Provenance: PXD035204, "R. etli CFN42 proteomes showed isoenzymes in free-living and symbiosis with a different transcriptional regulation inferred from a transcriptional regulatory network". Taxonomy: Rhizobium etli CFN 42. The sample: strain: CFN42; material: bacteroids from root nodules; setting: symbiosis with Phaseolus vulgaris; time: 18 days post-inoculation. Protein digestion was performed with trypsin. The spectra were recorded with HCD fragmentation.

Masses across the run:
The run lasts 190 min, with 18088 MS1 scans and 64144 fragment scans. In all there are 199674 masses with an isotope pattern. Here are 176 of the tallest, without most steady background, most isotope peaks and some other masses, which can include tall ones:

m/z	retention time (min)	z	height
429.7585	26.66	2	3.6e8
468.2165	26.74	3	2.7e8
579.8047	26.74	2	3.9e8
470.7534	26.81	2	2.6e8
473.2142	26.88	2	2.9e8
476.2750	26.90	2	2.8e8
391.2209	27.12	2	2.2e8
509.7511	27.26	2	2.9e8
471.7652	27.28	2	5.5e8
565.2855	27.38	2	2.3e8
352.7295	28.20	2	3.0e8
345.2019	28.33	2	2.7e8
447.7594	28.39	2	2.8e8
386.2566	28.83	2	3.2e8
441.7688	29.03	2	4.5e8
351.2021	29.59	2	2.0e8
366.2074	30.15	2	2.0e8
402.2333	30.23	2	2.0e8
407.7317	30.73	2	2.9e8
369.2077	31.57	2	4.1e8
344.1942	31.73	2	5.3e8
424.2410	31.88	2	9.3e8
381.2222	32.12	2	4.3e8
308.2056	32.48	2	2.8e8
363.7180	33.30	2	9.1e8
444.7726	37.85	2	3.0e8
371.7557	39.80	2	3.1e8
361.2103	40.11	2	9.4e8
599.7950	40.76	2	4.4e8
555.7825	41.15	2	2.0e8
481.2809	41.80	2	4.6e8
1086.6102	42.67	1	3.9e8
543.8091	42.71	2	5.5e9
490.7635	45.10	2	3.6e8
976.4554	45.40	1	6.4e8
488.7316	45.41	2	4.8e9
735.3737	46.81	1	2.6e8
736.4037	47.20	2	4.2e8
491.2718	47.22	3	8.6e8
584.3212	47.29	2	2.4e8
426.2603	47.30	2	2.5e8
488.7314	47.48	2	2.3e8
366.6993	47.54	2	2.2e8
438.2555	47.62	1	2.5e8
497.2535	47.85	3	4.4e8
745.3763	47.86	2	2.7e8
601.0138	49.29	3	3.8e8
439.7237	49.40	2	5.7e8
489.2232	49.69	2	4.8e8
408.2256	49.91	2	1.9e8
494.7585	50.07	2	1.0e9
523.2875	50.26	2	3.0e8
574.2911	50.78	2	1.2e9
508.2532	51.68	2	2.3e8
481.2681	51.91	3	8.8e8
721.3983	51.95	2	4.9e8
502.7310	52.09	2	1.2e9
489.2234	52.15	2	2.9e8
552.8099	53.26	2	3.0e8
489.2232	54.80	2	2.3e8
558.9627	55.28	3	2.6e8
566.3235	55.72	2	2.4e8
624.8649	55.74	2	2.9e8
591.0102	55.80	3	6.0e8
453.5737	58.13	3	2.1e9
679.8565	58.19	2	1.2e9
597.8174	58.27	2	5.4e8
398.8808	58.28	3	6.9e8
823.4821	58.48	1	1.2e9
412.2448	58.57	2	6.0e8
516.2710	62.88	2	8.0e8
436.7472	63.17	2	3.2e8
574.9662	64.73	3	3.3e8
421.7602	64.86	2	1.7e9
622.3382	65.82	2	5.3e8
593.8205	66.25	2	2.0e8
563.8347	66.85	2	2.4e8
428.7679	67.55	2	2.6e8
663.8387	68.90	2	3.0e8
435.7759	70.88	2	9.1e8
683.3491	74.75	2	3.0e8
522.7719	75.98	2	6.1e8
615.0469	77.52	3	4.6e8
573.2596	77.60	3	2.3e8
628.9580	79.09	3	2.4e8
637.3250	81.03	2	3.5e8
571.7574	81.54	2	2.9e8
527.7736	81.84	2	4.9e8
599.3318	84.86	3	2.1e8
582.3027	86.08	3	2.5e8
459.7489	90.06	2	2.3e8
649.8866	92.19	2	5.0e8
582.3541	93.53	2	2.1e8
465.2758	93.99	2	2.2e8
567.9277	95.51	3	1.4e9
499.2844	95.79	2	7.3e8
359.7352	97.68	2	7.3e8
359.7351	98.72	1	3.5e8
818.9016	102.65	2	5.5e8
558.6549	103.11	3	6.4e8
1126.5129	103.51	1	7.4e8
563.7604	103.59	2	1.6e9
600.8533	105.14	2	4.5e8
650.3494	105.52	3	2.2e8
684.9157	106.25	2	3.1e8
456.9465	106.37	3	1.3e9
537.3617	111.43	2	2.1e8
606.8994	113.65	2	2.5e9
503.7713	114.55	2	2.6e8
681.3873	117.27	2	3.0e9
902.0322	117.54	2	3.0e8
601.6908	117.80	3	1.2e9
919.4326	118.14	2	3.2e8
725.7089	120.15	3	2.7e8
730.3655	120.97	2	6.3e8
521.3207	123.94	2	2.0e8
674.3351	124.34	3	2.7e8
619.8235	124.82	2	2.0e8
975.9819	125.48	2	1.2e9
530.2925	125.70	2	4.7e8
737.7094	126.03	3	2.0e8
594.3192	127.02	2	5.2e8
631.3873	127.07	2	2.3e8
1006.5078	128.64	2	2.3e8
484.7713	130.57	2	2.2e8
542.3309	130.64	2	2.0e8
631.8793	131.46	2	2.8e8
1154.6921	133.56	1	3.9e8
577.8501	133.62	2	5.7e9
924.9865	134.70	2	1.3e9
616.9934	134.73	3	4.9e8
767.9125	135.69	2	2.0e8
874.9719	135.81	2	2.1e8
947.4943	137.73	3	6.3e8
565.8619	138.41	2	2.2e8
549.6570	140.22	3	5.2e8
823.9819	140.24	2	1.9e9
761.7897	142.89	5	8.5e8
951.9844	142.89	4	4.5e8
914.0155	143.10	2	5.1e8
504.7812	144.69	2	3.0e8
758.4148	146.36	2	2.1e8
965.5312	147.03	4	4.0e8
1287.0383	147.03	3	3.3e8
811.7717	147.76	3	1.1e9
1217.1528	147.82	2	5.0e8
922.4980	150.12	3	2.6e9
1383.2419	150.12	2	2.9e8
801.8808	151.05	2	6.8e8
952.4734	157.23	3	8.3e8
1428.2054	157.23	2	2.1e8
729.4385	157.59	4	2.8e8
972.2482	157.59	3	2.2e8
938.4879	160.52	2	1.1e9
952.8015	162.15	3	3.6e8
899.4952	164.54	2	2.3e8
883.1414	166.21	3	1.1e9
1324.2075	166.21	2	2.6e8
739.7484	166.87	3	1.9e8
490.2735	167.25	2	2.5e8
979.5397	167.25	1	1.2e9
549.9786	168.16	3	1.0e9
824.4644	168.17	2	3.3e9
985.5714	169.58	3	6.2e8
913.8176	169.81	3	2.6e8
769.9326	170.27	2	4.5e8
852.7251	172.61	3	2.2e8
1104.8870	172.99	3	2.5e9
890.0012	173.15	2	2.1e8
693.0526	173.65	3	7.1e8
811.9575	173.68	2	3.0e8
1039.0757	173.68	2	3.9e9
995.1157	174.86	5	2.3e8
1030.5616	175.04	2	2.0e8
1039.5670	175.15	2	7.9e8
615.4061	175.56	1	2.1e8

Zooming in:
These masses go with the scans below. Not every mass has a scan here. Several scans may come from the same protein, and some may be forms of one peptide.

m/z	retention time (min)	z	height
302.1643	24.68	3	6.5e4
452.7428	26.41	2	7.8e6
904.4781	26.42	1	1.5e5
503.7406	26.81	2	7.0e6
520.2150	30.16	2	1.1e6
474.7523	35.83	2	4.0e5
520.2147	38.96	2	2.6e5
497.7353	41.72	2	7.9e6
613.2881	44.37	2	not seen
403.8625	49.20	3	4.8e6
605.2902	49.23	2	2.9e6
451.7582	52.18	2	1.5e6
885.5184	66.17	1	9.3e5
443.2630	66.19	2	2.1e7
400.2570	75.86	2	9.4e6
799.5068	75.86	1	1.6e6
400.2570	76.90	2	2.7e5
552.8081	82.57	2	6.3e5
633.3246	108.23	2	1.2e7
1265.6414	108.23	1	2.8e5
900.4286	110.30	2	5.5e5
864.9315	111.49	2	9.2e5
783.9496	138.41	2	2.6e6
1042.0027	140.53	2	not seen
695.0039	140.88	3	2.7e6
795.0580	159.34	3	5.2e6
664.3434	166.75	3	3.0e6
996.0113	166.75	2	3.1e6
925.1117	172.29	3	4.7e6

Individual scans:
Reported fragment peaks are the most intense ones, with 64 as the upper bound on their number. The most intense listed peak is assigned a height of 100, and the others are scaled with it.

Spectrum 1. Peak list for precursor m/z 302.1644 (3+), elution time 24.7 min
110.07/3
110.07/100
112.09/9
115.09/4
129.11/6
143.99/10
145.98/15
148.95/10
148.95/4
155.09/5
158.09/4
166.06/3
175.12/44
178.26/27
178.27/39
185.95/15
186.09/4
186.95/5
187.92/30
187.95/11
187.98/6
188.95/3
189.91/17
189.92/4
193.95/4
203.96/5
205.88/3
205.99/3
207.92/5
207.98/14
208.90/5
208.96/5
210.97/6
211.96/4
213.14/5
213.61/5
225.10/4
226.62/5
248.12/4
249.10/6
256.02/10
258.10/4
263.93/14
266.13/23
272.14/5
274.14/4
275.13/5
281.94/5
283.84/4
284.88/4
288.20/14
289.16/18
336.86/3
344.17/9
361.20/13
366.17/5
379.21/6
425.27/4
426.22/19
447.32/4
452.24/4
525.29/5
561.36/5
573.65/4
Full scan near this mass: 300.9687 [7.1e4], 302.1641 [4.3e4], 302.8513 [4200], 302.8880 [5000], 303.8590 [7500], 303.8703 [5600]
Ions assigned: 175.12 = y1 +R; 289.16 = y2 +N; 426.22 = y3 +H; 213.61 = y3++; 525.29 = y4 +V; 158.09 = y1-NH3; 272.14 = y2-NH3; 249.10 = b2-H2O; 110.07 = imm. H; 112.09 = imm. R-NH3
Sequence: HEIVHNR
Estimated confidence: 85%
Competing matches: none
Protein: 4-hydroxy-3-methylbut-2-enyl diphosphate reductase (ispH, B3PSB9)

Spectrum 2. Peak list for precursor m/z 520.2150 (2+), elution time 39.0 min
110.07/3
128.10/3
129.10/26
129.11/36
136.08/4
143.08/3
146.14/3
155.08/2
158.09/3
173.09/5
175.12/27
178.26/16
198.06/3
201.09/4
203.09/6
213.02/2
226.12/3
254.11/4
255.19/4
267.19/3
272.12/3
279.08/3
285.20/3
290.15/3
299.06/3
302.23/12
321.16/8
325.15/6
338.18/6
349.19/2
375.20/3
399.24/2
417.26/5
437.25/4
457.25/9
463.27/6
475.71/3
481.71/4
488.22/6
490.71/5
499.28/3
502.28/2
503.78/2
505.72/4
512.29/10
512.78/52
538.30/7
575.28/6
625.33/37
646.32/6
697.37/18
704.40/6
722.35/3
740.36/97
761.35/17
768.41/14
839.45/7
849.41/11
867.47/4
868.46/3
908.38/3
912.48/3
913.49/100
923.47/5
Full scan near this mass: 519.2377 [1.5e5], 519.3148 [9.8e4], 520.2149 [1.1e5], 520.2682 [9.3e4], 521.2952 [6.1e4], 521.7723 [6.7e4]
Ions assigned: 175.12 = y1 +R; 375.20 = y3 +AE; 575.28 = y5 +AE; 646.32 = y6 +A; 761.35 = y7 +D; 908.38 = y8 +M(ox); 279.08 = b2 +MM(ox); 158.09 = y1-NH3; 488.22 = parent-CH4SO++
Sequence: MM(ox)DAAEAER
Estimated confidence: 75%
Competing matches: M(ox)MDAAEAER, probability 15%
Localization is not certain.
Protein: enoyl-CoA hydratase (GGE46_003699, A0A7W6ZIY1)

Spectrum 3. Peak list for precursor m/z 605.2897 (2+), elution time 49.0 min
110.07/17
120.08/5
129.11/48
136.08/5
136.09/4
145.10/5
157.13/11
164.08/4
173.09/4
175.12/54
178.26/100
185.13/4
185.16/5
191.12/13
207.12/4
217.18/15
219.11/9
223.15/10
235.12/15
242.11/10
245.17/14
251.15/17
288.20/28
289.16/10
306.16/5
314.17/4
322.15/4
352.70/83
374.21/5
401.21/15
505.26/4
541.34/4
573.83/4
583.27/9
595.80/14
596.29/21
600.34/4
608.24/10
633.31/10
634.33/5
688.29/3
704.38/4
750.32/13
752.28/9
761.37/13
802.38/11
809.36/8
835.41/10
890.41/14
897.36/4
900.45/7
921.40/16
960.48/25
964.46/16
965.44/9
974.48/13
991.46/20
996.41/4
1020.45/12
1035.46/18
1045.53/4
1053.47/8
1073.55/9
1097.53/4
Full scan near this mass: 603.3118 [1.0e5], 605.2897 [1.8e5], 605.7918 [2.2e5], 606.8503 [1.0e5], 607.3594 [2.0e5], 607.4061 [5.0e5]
Ions assigned: 175.12 = y1 +R; 306.16 = y2 +M; 505.26 = y4 +AQ; 633.31 = y5 +Q; 761.37 = y6 +Q; 890.41 = y7 +E; 991.46 = y8 +T; 219.11 = b2 +AF; 1035.46 = b9; 688.29 = b6-NH3; 191.12 = a2; 596.29 = parent-H2O++; 120.08 = imm. F
Sequence: AFTEQQAQMR
Estimated confidence: 95%
Competing matches: none
Protein: Carbon flux regulator protein (aniA, Q2K325)

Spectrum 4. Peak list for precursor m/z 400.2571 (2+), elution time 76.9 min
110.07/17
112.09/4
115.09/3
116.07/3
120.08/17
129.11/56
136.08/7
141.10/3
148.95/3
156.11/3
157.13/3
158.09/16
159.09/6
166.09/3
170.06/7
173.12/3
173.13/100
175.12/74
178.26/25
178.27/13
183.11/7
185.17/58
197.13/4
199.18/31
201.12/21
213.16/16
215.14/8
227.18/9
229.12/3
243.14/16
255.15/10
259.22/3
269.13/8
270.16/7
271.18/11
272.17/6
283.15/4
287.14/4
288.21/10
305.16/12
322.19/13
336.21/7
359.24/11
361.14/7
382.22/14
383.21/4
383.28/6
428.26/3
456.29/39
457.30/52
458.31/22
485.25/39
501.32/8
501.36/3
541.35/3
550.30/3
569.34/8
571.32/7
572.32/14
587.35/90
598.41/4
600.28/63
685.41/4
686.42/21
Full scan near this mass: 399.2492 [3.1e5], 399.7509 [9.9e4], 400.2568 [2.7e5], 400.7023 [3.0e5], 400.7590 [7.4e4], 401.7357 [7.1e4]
Ions assigned: 175.12 = y1 +R; 288.21 = y2 +L; 359.24 = y3 +A; 458.31 = y4 +V; 587.35 = y5 +E; 686.42 = y6 +V; 213.16 = b2 +LV; 158.09 = y1-NH3; 271.18 = y2-NH3; 569.34 = y5-H2O; 185.17 = a2; 112.09 = imm. R-NH3
Sequence: LVEVALR
Estimated confidence: 95%
Competing matches: none
Protein: 4-hydroxy-3-methylbut-2-enyl diphosphate reductase (ispH, B3PSB9)

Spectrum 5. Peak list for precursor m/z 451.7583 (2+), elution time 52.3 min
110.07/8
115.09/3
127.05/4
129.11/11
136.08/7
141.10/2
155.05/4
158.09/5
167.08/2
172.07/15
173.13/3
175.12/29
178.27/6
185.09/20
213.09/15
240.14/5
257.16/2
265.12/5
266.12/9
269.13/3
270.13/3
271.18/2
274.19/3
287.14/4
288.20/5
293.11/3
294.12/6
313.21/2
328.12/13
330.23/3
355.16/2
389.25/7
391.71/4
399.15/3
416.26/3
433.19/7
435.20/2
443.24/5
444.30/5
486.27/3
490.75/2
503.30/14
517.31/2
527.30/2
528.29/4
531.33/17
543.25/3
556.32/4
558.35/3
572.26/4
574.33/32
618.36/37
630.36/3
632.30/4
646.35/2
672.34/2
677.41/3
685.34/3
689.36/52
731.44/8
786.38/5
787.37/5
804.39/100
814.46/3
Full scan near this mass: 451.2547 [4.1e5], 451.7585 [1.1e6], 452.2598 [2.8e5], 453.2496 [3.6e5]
Ions assigned: 175.12 = y1 +R; 274.19 = y2 +V; 444.30 = y4 +GL; 531.33 = y5 +S; 618.36 = y6 +S; 731.44 = y7 +I; 172.07 = b2 +GN; 158.09 = y1-NH3; 155.05 = b2-NH3; 355.16 = b4-NH3; 257.16 = a3
Sequence: GNISSGLVR
Estimated confidence: 99%
Competing matches: none
Protein: Hypothetical conserved protein (RHE_CH03563, Q2K4B7)

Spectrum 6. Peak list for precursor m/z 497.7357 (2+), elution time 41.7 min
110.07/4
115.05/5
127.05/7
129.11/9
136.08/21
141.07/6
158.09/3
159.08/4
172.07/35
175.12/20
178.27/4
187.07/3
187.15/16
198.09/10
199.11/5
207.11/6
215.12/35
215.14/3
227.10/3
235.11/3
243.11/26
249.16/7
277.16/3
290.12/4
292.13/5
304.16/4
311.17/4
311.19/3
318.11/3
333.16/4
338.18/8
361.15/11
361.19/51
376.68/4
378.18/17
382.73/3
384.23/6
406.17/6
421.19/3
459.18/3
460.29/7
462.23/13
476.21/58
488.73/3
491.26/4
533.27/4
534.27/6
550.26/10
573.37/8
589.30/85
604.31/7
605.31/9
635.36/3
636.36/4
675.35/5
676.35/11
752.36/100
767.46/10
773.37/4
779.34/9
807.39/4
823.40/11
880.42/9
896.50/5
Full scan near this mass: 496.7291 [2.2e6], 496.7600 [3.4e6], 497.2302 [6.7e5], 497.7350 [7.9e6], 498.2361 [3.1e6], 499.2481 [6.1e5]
Ions assigned: 175.12 = y1 +R; 304.16 = y2 +E; 361.19 = y3 +G; 476.21 = y4 +D; 589.30 = y5 +L; 752.36 = y6 +Y; 376.68 = y6++; 823.40 = y7 +A; 880.42 = y8 +G; 115.05 = b2 +GG; 172.07 = b3 +G; 243.11 = b4 +A; 406.17 = b5 +Y; 158.09 = y1-NH3; 459.18 = y4-NH3; 215.12 = a4; 378.18 = a5; 488.73 = parent-H2O++; 207.11 = internal-AY-CO; 235.11 = internal-AY; 249.16 = internal-YL-CO; 277.16 = internal-YL; 292.13 = internal-GAY; 136.08 = imm. Y
Sequence: GGGAYLDGER
Estimated confidence: 99%
Competing matches: none
Protein: Inositol-1-monophosphatase (suhBb, Q2K236)
Apparently also in the isolation window: DAMAAAASER, charge 2, m/z 496.73; its peaks: 187.07 = b2; 318.11 = b3; 462.23 = y4; 533.27 = y5; 604.31 = y6; 675.35 = y7

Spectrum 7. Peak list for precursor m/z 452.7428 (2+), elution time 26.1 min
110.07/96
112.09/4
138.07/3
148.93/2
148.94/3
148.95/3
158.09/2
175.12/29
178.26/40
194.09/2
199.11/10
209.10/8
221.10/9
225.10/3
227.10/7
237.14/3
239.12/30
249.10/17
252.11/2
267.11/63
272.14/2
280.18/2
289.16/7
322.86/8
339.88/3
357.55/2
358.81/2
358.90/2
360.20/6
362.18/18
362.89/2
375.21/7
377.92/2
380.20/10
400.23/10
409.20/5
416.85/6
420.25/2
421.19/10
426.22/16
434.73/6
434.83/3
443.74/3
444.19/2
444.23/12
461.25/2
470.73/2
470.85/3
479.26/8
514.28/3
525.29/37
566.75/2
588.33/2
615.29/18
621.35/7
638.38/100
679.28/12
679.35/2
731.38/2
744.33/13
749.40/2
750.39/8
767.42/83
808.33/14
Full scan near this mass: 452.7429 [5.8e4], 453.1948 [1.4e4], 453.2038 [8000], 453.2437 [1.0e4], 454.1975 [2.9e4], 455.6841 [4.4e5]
The same neutral mass as scan 1, at another charge. Shared peaks include scan 1's y1, y2, y3 and y4.
Ions assigned: 175.12 = y1 +R; 289.16 = y2 +N; 426.22 = y3 +H; 525.29 = y4 +V; 638.38 = y5 +I; 767.42 = y6 +E; 267.11 = b2 +HE; 380.20 = b3 +I; 479.26 = b4 +V; 158.09 = y1-NH3; 272.14 = y2-NH3; 409.20 = y3-NH3; 621.35 = y5-NH3; 749.40 = y6-H2O; 750.39 = y6-NH3; 375.21 = y6-H2O++; 249.10 = b2-H2O; 362.18 = b3-H2O; 461.25 = b4-H2O; 239.12 = a2; 443.74 = parent-H2O++; 444.23 = parent-NH3++; 237.14 = internal-VH; 252.11 = internal-HN; 110.07 = imm. H; 112.09 = imm. R-NH3
Sequence: HEIVHNR
Estimated confidence: 99%
Competing matches: none
Protein: 4-hydroxy-3-methylbut-2-enyl diphosphate reductase (ispH, B3PSB9)

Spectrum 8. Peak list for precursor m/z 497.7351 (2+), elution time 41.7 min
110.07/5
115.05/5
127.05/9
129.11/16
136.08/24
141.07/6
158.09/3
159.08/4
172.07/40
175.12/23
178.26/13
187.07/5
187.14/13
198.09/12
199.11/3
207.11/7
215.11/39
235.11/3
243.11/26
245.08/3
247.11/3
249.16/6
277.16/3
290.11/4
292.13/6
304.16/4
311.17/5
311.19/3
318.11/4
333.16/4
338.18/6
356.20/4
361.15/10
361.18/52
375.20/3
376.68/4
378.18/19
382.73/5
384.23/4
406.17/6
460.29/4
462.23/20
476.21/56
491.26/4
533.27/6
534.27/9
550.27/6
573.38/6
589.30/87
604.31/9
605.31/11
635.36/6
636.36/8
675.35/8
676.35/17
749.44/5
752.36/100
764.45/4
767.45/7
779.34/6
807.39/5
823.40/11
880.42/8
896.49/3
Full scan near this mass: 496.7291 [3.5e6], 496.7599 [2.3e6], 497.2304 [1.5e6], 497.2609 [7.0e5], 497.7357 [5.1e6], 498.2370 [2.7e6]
The same precursor as scan 6 and at about the same time. Recurring here: scan 6's y2, y3, y4, y5, y6, y6++, y7 and y8.
Ions assigned: 175.12 = y1 +R; 304.16 = y2 +E; 361.18 = y3 +G; 476.21 = y4 +D; 589.30 = y5 +L; 752.36 = y6 +Y; 376.68 = y6++; 823.40 = y7 +A; 880.42 = y8 +G; 115.05 = b2 +GG; 172.07 = b3 +G; 243.11 = b4 +A; 406.17 = b5 +Y; 158.09 = y1-NH3; 215.11 = a4; 378.18 = a5; 207.11 = internal-AY-CO; 235.11 = internal-AY; 249.16 = internal-YL-CO; 277.16 = internal-YL; 292.13 = internal-GAY; 136.08 = imm. Y
Sequence: GGGAYLDGER
Estimated confidence: 99%
Competing matches: none
Protein: Inositol-1-monophosphatase (suhBb, Q2K236)
Apparently also in the isolation window: DAMAAAASER, charge 2, m/z 496.73; its peaks: 187.07 = b2; 318.11 = b3; 462.23 = y4; 533.27 = y5; 604.31 = y6; 675.35 = y7

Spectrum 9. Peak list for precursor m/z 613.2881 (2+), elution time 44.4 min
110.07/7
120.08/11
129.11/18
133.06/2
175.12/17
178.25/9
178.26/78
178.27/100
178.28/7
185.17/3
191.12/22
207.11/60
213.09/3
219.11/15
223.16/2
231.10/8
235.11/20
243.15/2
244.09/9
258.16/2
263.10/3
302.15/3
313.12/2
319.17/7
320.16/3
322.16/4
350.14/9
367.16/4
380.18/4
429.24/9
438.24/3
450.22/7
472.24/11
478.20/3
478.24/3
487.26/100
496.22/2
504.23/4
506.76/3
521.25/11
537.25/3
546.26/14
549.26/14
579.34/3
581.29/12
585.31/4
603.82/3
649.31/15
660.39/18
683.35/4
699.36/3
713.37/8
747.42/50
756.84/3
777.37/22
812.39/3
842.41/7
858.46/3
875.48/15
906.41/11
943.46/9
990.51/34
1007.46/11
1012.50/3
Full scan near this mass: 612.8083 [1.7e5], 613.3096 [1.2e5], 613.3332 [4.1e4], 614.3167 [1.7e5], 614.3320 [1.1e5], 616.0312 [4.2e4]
Relative to scan 3, the neutral mass is about 16.00 Da heavier. The peaks in common include scan 3's b2 and y1. Moved by the same mass: that scan's y2 to 322.16, y4 to 521.25, y5 to 649.31, y6 to 777.37, y7 to 906.41.
Ions assigned: 175.12 = y1 +R; 322.16 = y2 +M(ox); 450.22 = y3 +Q; 521.25 = y4 +A; 649.31 = y5 +Q; 777.37 = y6 +Q; 906.41 = y7 +E; 1007.46 = y8 +T; 504.23 = y8++; 219.11 = b2 +AF; 320.16 = b3 +T; 258.16 = y2-CH4SO; 585.31 = y5-CH4SO; 713.37 = y6-CH4SO; 842.41 = y7-CH4SO; 943.46 = y8-CH4SO; 302.15 = b3-H2O; 191.12 = a2; 581.29 = parent-CH4SO++; 120.08 = imm. F
Sequence: AFTEQQAQM(ox)R
Estimated confidence: 99%
Competing matches: none
Protein: Carbon flux regulator protein (aniA, Q2K325)

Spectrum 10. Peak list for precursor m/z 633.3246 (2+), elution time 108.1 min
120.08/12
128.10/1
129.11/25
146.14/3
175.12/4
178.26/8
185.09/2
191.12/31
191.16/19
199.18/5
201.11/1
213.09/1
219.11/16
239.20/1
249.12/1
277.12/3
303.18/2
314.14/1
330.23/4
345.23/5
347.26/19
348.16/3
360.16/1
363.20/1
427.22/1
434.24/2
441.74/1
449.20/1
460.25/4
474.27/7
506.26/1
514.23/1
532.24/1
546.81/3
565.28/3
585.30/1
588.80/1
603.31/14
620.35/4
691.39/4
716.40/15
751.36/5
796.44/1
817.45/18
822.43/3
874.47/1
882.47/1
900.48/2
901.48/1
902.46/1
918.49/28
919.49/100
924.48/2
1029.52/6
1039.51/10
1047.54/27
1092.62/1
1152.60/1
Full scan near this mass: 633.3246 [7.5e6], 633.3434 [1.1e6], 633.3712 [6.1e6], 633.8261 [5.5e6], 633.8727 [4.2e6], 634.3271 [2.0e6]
Ions assigned: 175.12 = y1 +R; 345.23 = y3 +GL; 474.27 = y4 +E; 603.31 = y5 +E; 716.40 = y6 +L; 817.45 = y7 +T; 918.49 = y8 +T; 1047.54 = y9 +E; 219.11 = b2 +AF; 348.16 = b3 +E; 449.20 = b4 +T; 585.30 = y5-H2O; 900.48 = y8-H2O; 1029.52 = y9-H2O; 588.80 = y10-H2O++; 532.24 = b5-H2O; 191.12 = a2; 249.12 = internal-FE-CO; 277.12 = internal-FE; 120.08 = imm. F
Sequence: AFETTLEEGLR
Estimated confidence: 99%
Competing matches: none
Protein: enoyl-CoA hydratase (GGE46_003699, A0A7W6ZIY1)

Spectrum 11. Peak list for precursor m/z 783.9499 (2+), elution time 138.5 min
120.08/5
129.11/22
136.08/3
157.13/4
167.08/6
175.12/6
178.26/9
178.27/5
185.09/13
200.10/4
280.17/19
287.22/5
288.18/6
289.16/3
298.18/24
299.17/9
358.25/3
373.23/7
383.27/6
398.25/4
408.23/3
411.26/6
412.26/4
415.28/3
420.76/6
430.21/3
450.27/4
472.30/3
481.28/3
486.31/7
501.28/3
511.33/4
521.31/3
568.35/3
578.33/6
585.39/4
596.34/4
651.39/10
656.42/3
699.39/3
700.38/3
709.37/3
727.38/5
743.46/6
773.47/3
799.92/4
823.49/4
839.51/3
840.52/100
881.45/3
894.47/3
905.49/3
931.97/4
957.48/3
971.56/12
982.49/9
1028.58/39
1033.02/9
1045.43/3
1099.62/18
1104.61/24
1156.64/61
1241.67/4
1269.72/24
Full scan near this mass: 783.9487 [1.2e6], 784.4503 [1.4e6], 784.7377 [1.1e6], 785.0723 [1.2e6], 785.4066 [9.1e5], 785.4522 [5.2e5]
Ions assigned: nothing assigned
Sequence: none found

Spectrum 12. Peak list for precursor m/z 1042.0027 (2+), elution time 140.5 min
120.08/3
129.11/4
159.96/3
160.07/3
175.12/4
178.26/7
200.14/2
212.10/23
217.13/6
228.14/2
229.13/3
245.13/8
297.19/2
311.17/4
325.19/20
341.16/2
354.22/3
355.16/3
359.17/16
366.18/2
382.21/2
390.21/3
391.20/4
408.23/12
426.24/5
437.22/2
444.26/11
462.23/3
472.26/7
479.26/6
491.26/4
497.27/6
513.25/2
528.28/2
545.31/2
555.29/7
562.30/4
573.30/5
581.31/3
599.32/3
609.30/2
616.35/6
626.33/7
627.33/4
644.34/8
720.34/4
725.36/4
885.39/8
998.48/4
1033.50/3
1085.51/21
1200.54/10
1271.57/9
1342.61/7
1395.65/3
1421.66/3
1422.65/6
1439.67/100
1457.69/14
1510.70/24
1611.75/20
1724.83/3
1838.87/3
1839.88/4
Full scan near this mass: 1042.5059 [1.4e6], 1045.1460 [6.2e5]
Ions assigned: 175.12 = y1 +R; 390.21 = y3 +TN; 491.26 = y4 +T; 562.30 = y5 +A; 725.36 = y6 +Y; 885.39 = y7 +C(cam); 1200.54 = y10 +DSI; 1271.57 = y11 +A; 1342.61 = y12 +A; 1439.67 = y13 +P; 720.34 = y13++; 1510.70 = y14 +A; 1611.75 = y15 +T; 1724.83 = y16 +L; 1838.87 = y17 +N; 245.13 = b2 +FP; 359.17 = b3 +N; 472.26 = b4 +L; 573.30 = b5 +T; 644.34 = b6 +A; 1421.66 = y13-H2O; 1422.65 = y13-NH3; 341.16 = b3-H2O; 555.29 = b5-H2O; 626.33 = b6-H2O; 217.13 = a2; 444.26 = a4; 545.31 = a5; 616.35 = a6; 200.14 = internal-NL-CO; 212.10 = internal-PN; 228.14 = internal-NL; 311.17 = internal-APAA; 325.19 = internal-PNL; 355.16 = internal-PAAD; 426.24 = internal-PNLT; 497.27 = internal-PNLTA; 120.08 = imm. F; 1839.88 = y17 13C
Sequence: FPNLTAPAADSIC(cam)YATTNR
Estimated confidence: 99%
Competing matches: none
Protein: 4-hydroxy-3-methylbut-2-enyl diphosphate reductase (ispH, B3PSB9)

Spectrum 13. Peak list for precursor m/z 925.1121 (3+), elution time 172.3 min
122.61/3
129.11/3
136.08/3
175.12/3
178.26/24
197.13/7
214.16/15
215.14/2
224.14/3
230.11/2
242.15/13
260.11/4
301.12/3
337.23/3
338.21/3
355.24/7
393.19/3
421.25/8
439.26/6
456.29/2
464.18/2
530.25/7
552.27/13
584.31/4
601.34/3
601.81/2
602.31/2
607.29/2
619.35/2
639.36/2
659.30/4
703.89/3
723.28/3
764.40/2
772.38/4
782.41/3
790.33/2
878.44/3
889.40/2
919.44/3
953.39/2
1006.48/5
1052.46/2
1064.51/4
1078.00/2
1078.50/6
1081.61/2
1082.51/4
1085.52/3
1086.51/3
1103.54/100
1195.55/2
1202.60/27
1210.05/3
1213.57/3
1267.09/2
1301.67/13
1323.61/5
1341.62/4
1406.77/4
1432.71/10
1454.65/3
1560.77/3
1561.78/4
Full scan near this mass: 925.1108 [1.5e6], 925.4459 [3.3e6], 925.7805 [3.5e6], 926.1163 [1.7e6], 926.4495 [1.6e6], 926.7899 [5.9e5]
Ions assigned: 175.12 = y1 +R; 393.19 = y3 +SM; 530.25 = y4 +H; 659.30 = y5 +E; 772.38 = y6 +L; 919.44 = y7 +F; 1006.48 = y8 +S; 1103.54 = y9 +P; 552.27 = y9++; 1202.60 = y10 +V; 601.81 = y10++; 1301.67 = y11 +V; 1432.71 = y12 +M; 1560.77 = y13 +Q; 1078.00 = y18++; 1210.05 = y20++ +TY; 242.15 = b2 +QL; 355.24 = b3 +I; 456.29 = b4 +T; 619.35 = b5 +Y; 782.41 = b6 +Y; 1082.51 = b9 +GDQ; 1213.57 = b10 +M; 1341.62 = b11 +Q; 1085.52 = y9-H2O; 1086.51 = y9-NH3; 224.14 = b2-H2O; 337.23 = b3-H2O; 338.21 = b3-NH3; 439.26 = b4-NH3; 601.34 = b5-H2O; 602.31 = b5-NH3; 764.40 = b6-H2O; 1064.51 = b9-H2O; 1195.55 = b10-H2O; 1323.61 = b11-H2O; 1454.65 = b12-H2O; 214.16 = a2; 197.13 = internal-VP; 215.14 = internal-IT; 260.11 = internal-QM; 301.12 = internal-GDQ; 464.18 = internal-YGDQ; 136.08 = imm. Y; 1078.50 = y18++ 13C; 1561.78 = y13 13C
Sequence: QLITYYGDQMQMVVPSFLEHSMR
Estimated confidence: 99%
Competing matches: none
Protein: Carbon flux regulator protein (aniA, Q2K325)

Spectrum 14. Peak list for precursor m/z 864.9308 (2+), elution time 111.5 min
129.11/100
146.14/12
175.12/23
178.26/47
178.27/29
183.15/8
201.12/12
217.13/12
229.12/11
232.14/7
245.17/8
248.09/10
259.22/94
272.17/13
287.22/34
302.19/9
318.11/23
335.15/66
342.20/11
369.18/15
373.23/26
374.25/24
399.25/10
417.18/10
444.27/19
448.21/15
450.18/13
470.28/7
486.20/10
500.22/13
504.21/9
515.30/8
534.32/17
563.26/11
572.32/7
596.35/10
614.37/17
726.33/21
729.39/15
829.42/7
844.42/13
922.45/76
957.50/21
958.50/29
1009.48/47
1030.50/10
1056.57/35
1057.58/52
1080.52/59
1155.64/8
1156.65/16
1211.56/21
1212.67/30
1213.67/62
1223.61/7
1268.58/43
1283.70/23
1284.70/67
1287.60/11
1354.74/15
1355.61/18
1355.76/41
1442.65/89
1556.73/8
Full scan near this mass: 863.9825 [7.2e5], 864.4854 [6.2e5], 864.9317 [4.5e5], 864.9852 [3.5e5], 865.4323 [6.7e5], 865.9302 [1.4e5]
Ions assigned: 175.12 = y1 +R; 232.14 = y2 +G; 596.35 = y6; 1030.50 = y10; 229.12 = b2 +DL; 342.20 = b3 +L; 201.12 = a2
Sequence: DLLVEQ(deam)GEM(ox)TPAPVGR
Estimated confidence: 50%
Competing matches: DLLVEQGEM(ox)TPAPVGR selected as M+1, probability 5%
A deamidated peptide is hard to tell from a heavier isotope of the unmodified one.
Protein: Hypothetical conserved protein (RHE_CH03563, Q2K4B7), if the peptide is right

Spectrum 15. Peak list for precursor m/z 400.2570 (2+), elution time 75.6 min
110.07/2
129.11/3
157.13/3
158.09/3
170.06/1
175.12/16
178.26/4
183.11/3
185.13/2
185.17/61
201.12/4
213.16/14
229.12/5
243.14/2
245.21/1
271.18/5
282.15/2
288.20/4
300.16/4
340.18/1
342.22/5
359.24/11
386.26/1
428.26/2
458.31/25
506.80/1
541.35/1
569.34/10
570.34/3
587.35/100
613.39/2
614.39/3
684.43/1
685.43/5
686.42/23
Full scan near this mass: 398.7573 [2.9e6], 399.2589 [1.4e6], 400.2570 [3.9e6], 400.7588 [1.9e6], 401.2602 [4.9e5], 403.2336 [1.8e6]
The same precursor as scan 4. Recurring here: scan 4's b2, y1, y2, y3, y4, y5 and y6.
Ions assigned: 175.12 = y1 +R; 288.20 = y2 +L; 359.24 = y3 +A; 458.31 = y4 +V; 587.35 = y5 +E; 686.42 = y6 +V; 213.16 = b2 +LV; 158.09 = y1-NH3; 271.18 = y2-NH3; 342.22 = y3-NH3; 569.34 = y5-H2O; 185.17 = a2; 157.13 = internal-AL-CO; 185.13 = internal-AL; 201.12 = internal-VE-CO; 229.12 = internal-VE; 282.15 = internal-EVA-H2O; 300.16 = internal-EVA
Sequence: LVEVALR
Estimated confidence: 95%
Competing matches: none
Protein: 4-hydroxy-3-methylbut-2-enyl diphosphate reductase (ispH, B3PSB9)

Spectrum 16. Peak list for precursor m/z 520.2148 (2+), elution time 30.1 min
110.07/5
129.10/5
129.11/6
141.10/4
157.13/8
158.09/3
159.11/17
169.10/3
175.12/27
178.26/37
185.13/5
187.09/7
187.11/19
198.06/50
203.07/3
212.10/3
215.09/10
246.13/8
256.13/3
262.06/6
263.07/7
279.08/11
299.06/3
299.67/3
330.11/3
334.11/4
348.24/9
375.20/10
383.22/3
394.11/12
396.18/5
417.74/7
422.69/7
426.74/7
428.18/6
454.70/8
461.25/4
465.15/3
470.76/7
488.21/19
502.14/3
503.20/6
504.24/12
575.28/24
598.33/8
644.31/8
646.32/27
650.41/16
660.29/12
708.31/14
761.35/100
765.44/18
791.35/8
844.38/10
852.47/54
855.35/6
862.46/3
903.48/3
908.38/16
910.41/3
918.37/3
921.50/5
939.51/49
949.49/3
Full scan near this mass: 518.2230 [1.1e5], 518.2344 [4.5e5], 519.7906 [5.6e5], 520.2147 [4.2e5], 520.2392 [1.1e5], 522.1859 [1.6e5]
Ions assigned: 175.12 = y1 +R; 375.20 = y3 +AE; 504.24 = y4 +E; 575.28 = y5 +A; 646.32 = y6 +A; 761.35 = y7 +D; 908.38 = y8 +M(ox); 454.70 = y8++; 279.08 = b2 +MM(ox); 394.11 = b3 +D; 465.15 = b4 +A; 158.09 = y1-NH3; 844.38 = y8-CH4SO; 422.69 = y8-CH4SO++; 215.09 = b2-CH4SO; 330.11 = b3-CH4SO; 488.21 = parent-CH4SO++; 334.11 = internal-M(ox)DA
Sequence: MM(ox)DAAEAER
Estimated confidence: 99%
Competing matches: none
Protein: enoyl-CoA hydratase (GGE46_003699, A0A7W6ZIY1)

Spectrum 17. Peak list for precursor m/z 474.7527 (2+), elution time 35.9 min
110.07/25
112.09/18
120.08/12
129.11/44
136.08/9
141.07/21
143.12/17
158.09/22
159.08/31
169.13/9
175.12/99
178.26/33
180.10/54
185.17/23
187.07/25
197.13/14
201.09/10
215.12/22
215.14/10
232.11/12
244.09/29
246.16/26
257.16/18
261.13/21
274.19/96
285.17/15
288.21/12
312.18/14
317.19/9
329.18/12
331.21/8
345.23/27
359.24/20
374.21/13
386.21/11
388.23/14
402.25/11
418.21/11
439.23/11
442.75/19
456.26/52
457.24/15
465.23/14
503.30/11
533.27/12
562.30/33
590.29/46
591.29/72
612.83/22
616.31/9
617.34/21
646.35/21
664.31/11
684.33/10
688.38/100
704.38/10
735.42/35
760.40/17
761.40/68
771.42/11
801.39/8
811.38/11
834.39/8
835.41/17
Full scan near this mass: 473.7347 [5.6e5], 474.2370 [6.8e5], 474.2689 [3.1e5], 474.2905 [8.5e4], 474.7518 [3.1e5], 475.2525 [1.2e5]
Ions assigned: 175.12 = y1 +R; 274.19 = y2 +V; 331.21 = y3 +G; 402.25 = y4 +A; 503.30 = y5 +T; 617.34 = y6 +N; 688.38 = y7 +A; 835.41 = y8 +M(ox); 418.21 = y8++; 261.13 = b2 +LM(ox); 158.09 = y1-NH3; 257.16 = y2-NH3; 771.42 = y8-CH4SO; 386.21 = y8-CH4SO++; 197.13 = b2-CH4SO; 442.75 = parent-CH4SO++; 329.18 = internal-TAGV; 112.09 = imm. R-NH3
Sequence: LM(ox)ANTAGVR
Estimated confidence: 99%
Competing matches: none
Protein: Inositol-1-monophosphatase (suhBb, Q2K236)

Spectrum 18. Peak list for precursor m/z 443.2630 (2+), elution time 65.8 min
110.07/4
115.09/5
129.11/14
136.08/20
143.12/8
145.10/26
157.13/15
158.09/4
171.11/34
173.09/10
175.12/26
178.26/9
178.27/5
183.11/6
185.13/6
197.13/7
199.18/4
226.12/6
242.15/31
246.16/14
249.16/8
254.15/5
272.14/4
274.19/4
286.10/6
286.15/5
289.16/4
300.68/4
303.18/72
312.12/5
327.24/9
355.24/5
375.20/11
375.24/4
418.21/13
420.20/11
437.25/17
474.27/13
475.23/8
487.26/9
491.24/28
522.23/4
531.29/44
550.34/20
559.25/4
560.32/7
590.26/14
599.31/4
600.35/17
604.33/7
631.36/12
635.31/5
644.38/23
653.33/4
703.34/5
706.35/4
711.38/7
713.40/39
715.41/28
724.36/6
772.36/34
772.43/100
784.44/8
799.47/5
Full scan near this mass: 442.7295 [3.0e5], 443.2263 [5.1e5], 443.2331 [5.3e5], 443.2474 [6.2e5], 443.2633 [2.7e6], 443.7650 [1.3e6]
Ions assigned: 175.12 = y1 +R; 303.18 = y2 +Q; 418.21 = y3 +D; 531.29 = y4 +L; 644.38 = y5 +I; 715.41 = y6 +A; 772.43 = y7 +G; 171.11 = b2 +IG; 242.15 = b3 +A; 355.24 = b4 +I; 158.09 = y1-NH3; 286.15 = y2-NH3; 143.12 = a2; 327.24 = a4; 157.13 = internal-AI-CO; 185.13 = internal-AI
Sequence: IGAILDQR
Estimated confidence: 99%
Competing matches: none
Protein: ATP synthase subunit b 2 (atpF2, Q2KBV9)

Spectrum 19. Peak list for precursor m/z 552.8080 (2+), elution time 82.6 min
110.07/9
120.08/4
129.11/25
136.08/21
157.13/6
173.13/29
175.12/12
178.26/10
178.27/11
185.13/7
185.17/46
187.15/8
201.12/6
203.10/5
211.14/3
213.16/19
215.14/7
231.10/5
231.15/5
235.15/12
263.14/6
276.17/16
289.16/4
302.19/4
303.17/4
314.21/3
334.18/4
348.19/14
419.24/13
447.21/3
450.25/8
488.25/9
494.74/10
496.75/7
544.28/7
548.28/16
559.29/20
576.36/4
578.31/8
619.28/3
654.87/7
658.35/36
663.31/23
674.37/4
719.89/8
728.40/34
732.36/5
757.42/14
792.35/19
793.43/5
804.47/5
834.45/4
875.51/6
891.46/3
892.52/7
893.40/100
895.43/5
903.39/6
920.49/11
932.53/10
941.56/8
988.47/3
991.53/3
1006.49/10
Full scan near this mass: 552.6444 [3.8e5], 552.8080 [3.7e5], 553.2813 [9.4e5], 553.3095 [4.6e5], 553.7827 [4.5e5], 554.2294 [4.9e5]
Ions assigned: 175.12 = y1 +R; 276.17 = y2 +T; 488.25 = y4 +PD; 559.29 = y5 +A; 658.35 = y6 +V; 757.42 = y7 +V; 920.49 = y8 +Y; 991.53 = y9 +A; 185.13 = b2 +LA; 348.19 = b3 +Y; 157.13 = a2; 334.18 = internal-AYV; 136.08 = imm. Y
Sequence: LAYVVAPDTR
Estimated confidence: 99%
Competing matches: none
Protein: Probable transcriptional regulator protein, GntR family (RHE_CH01275, Q2KAQ6)

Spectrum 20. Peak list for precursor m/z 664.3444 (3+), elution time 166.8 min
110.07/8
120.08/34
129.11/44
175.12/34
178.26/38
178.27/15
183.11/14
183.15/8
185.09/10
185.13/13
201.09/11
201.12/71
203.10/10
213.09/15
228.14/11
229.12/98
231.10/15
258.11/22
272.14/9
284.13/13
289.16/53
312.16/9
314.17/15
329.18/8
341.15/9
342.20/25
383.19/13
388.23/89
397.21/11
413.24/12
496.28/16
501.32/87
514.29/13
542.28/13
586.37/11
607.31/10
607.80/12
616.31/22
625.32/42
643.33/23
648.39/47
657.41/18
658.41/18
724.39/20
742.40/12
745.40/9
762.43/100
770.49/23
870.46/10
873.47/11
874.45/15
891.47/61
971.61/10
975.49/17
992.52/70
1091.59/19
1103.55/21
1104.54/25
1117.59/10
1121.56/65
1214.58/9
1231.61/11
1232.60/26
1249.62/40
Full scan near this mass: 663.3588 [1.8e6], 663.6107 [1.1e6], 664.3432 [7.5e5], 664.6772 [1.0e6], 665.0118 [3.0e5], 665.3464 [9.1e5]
Ions assigned: 175.12 = y1 +R; 289.16 = y2 +N; 388.23 = y3 +V; 501.32 = y4 +L; 648.39 = y5 +F; 762.43 = y6 +N; 891.47 = y7 +E; 992.52 = y8 +T; 1121.56 = y9 +E; 1249.62 = y10 +Q; 625.32 = y10++; 229.12 = b2 +VE; 342.20 = b3 +L; 413.24 = b4 +A; 542.28 = b5 +E; 643.33 = b6 +T; 742.40 = b7 +V; 870.46 = b8 +Q; 272.14 = y2-NH3; 745.40 = y6-NH3; 873.47 = y7-H2O; 874.45 = y7-NH3; 975.49 = y8-NH3; 1103.55 = y9-H2O; 1104.54 = y9-NH3; 1231.61 = y10-H2O; 1232.60 = y10-NH3; 616.31 = y10-H2O++; 724.39 = b7-H2O; 201.12 = a2; 514.29 = a5; 185.13 = internal-LA; 201.09 = internal-AE; 203.10 = internal-ET-CO; 213.09 = internal-ET-H2O; 228.14 = internal-VQ; 231.10 = internal-ET; 258.11 = internal-QE; 314.17 = internal-ELA; 329.18 = internal-TVQ; 120.08 = imm. F
Sequence: VELAETVQETENFLVNR
Estimated confidence: 99%
Competing matches: none
Protein: 4-hydroxy-3-methylbut-2-enyl diphosphate reductase (ispH, B3PSB9)

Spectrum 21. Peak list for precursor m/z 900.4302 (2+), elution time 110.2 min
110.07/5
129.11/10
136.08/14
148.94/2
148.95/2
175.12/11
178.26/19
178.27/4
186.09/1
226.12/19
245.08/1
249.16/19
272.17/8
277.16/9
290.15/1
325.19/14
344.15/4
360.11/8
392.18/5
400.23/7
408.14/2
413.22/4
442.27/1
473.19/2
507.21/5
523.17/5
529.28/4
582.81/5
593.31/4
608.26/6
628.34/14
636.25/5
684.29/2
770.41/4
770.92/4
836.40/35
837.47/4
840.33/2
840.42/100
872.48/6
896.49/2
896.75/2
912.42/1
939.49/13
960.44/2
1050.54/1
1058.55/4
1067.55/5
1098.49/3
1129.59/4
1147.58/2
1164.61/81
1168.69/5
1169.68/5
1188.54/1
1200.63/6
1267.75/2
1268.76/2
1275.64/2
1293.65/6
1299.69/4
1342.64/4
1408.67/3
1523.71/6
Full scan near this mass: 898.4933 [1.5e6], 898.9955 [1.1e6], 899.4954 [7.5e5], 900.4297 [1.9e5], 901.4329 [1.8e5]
Ions assigned: 175.12 = y1 +R; 272.17 = y2 +P; 400.23 = y3 +Q; 529.28 = y4 +E; 628.34 = y5 +V; 840.42 = y7 +PD; 939.49 = y8 +V; 1067.55 = y9 +Q; 1164.61 = y10 +P; 582.81 = y10++; 1293.65 = y11 +E; 1408.67 = y12 +D; 1523.71 = y13 +D; 277.16 = b2 +YL; 392.18 = b3 +D; 507.21 = b4 +D; 636.25 = b5 +E; 960.44 = b8 +PQV; 1147.58 = y10-NH3; 1275.64 = y11-H2O; 249.16 = a2; 608.26 = a5; 226.12 = internal-PQ; 245.08 = internal-DE; 325.19 = internal-PQV; 344.15 = internal-LDD; 360.11 = internal-DDE; 473.19 = internal-LDDE; 136.08 = imm. Y
Sequence: YLDDEPQVPDVEQPR
Estimated confidence: 99%
Competing matches: none
Protein: Hypothetical conserved protein (RHE_CH03563, Q2K4B7)

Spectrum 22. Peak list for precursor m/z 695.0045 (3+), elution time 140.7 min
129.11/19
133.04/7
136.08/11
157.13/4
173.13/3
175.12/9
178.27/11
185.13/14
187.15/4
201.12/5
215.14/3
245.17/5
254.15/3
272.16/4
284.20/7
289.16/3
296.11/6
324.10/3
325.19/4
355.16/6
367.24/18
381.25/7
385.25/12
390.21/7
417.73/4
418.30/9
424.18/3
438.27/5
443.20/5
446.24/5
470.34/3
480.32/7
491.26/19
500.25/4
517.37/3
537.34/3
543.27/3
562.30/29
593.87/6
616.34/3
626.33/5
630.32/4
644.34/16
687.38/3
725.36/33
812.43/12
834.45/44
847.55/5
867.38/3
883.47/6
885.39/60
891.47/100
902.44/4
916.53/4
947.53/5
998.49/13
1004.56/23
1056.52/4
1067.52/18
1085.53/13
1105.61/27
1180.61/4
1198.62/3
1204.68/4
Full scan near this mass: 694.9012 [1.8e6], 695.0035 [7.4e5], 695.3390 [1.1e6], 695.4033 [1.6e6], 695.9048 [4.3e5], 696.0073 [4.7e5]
The same neutral mass as scan 12, at another charge and at about the same time. Shared peaks include scan 12's b6, y1, y3, y4, y5, y6 and y7.
Ions assigned: 175.12 = y1 +R; 289.16 = y2 +N; 390.21 = y3 +T; 491.26 = y4 +T; 562.30 = y5 +A; 725.36 = y6 +Y; 885.39 = y7 +C(cam); 443.20 = y7++; 644.34 = b6; 812.43 = b8 +PA; 883.47 = b9 +A; 998.49 = b10 +D; 1085.53 = b11 +S; 1198.62 = b12 +I; 867.38 = y7-H2O; 626.33 = b6-H2O; 1067.52 = b11-H2O; 1180.61 = b12-H2O; 616.34 = a6; 325.19 = internal-PNL; 355.16 = internal-PAAD; 133.04 = imm. C(cam); 136.08 = imm. Y
Sequence: FPNLTAPAADSIC(cam)YATTNR
Estimated confidence: 99%
Competing matches: none
Protein: 4-hydroxy-3-methylbut-2-enyl diphosphate reductase (ispH, B3PSB9)
Apparently also in the isolation window: LAVTIGPGSFTGIR, charge 2, m/z 694.90; its peaks: 185.13 = b2; 284.20 = b3; 385.25 = b4; 834.45 = y8; 891.47 = y9; 1004.56 = y10; 1105.61 = y11; 1204.68 = y12

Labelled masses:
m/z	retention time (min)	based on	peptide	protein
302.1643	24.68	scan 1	HEIVHNR	ispH
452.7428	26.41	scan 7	HEIVHNR	ispH
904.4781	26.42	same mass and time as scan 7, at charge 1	HEIVHNR	ispH
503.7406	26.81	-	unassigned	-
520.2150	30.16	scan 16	MM(ox)DAAEAER	enoyl-CoA hydratase (A0A7W6ZIY1)
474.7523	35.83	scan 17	LM(ox)ANTAGVR	suhBb
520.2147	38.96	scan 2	MM(ox)DAAEAER (site uncertain)	enoyl-CoA hydratase (A0A7W6ZIY1)
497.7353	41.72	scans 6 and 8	GGGAYLDGER	suhBb
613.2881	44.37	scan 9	AFTEQQAQM(ox)R	aniA
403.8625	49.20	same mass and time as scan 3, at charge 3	AFTEQQAQMR	aniA
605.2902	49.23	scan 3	AFTEQQAQMR	aniA
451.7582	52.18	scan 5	GNISSGLVR	Hypothetical conserved protein (Q2K4B7)
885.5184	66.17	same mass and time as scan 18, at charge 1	IGAILDQR	atpF2
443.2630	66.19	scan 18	IGAILDQR	atpF2
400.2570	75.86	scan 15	LVEVALR	ispH
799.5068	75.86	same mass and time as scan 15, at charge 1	LVEVALR	ispH
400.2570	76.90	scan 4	LVEVALR	ispH
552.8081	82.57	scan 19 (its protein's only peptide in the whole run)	LAYVVAPDTR	Probable transcriptional regulator protein, GntR family (Q2KAQ6) (rests on one peptide)
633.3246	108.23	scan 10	AFETTLEEGLR	enoyl-CoA hydratase (A0A7W6ZIY1)
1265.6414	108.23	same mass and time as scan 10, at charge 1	AFETTLEEGLR	enoyl-CoA hydratase (A0A7W6ZIY1)
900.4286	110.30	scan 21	YLDDEPQVPDVEQPR	Hypothetical conserved protein (Q2K4B7)
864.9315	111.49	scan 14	DLLVEQ(deam)GEM(ox)TPAPVGR (only a guess)	Hypothetical conserved protein (Q2K4B7), if the peptide is right
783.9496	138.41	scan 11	unassigned	-
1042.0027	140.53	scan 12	FPNLTAPAADSIC(cam)YATTNR	ispH
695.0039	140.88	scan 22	FPNLTAPAADSIC(cam)YATTNR	ispH
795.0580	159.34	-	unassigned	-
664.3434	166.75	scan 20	VELAETVQETENFLVNR	ispH
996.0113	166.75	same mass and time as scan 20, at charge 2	VELAETVQETENFLVNR	ispH
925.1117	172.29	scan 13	QLITYYGDQMQMVVPSFLEHSMR	aniA

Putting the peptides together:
- Scans 1, 4, 7, 12, 15, 20 and 22: 4 peptides of 4-hydroxy-3-methylbut-2-enyl diphosphate reductase (ispH, B3PSB9). These scans cover residues 45-51, 194-212, 240-246 and 300-316 of its 333 residues.
- Scans 2, 10 and 16: 2 peptides of enoyl-CoA hydratase (GGE46_003699, A0A7W6ZIY1). These scans cover residues 164-172 and 214-224 of its 257 residues.
- Scans 3, 9 and 13: 2 peptides of Carbon flux regulator protein (aniA, Q2K325). These scans cover residues 81-113 of its 191 residues.
- Scans 5 and 21: 2 peptides of Hypothetical conserved protein (RHE_CH03563, Q2K4B7). These scans cover residues 61-75 and 147-155 of its 410 residues. Scan 14 may belong here too.
- Scans 6, 8 and 17: 2 peptides of Inositol-1-monophosphatase (suhBb, Q2K236). These scans cover residues 144-153 and 192-200 of its 277 residues.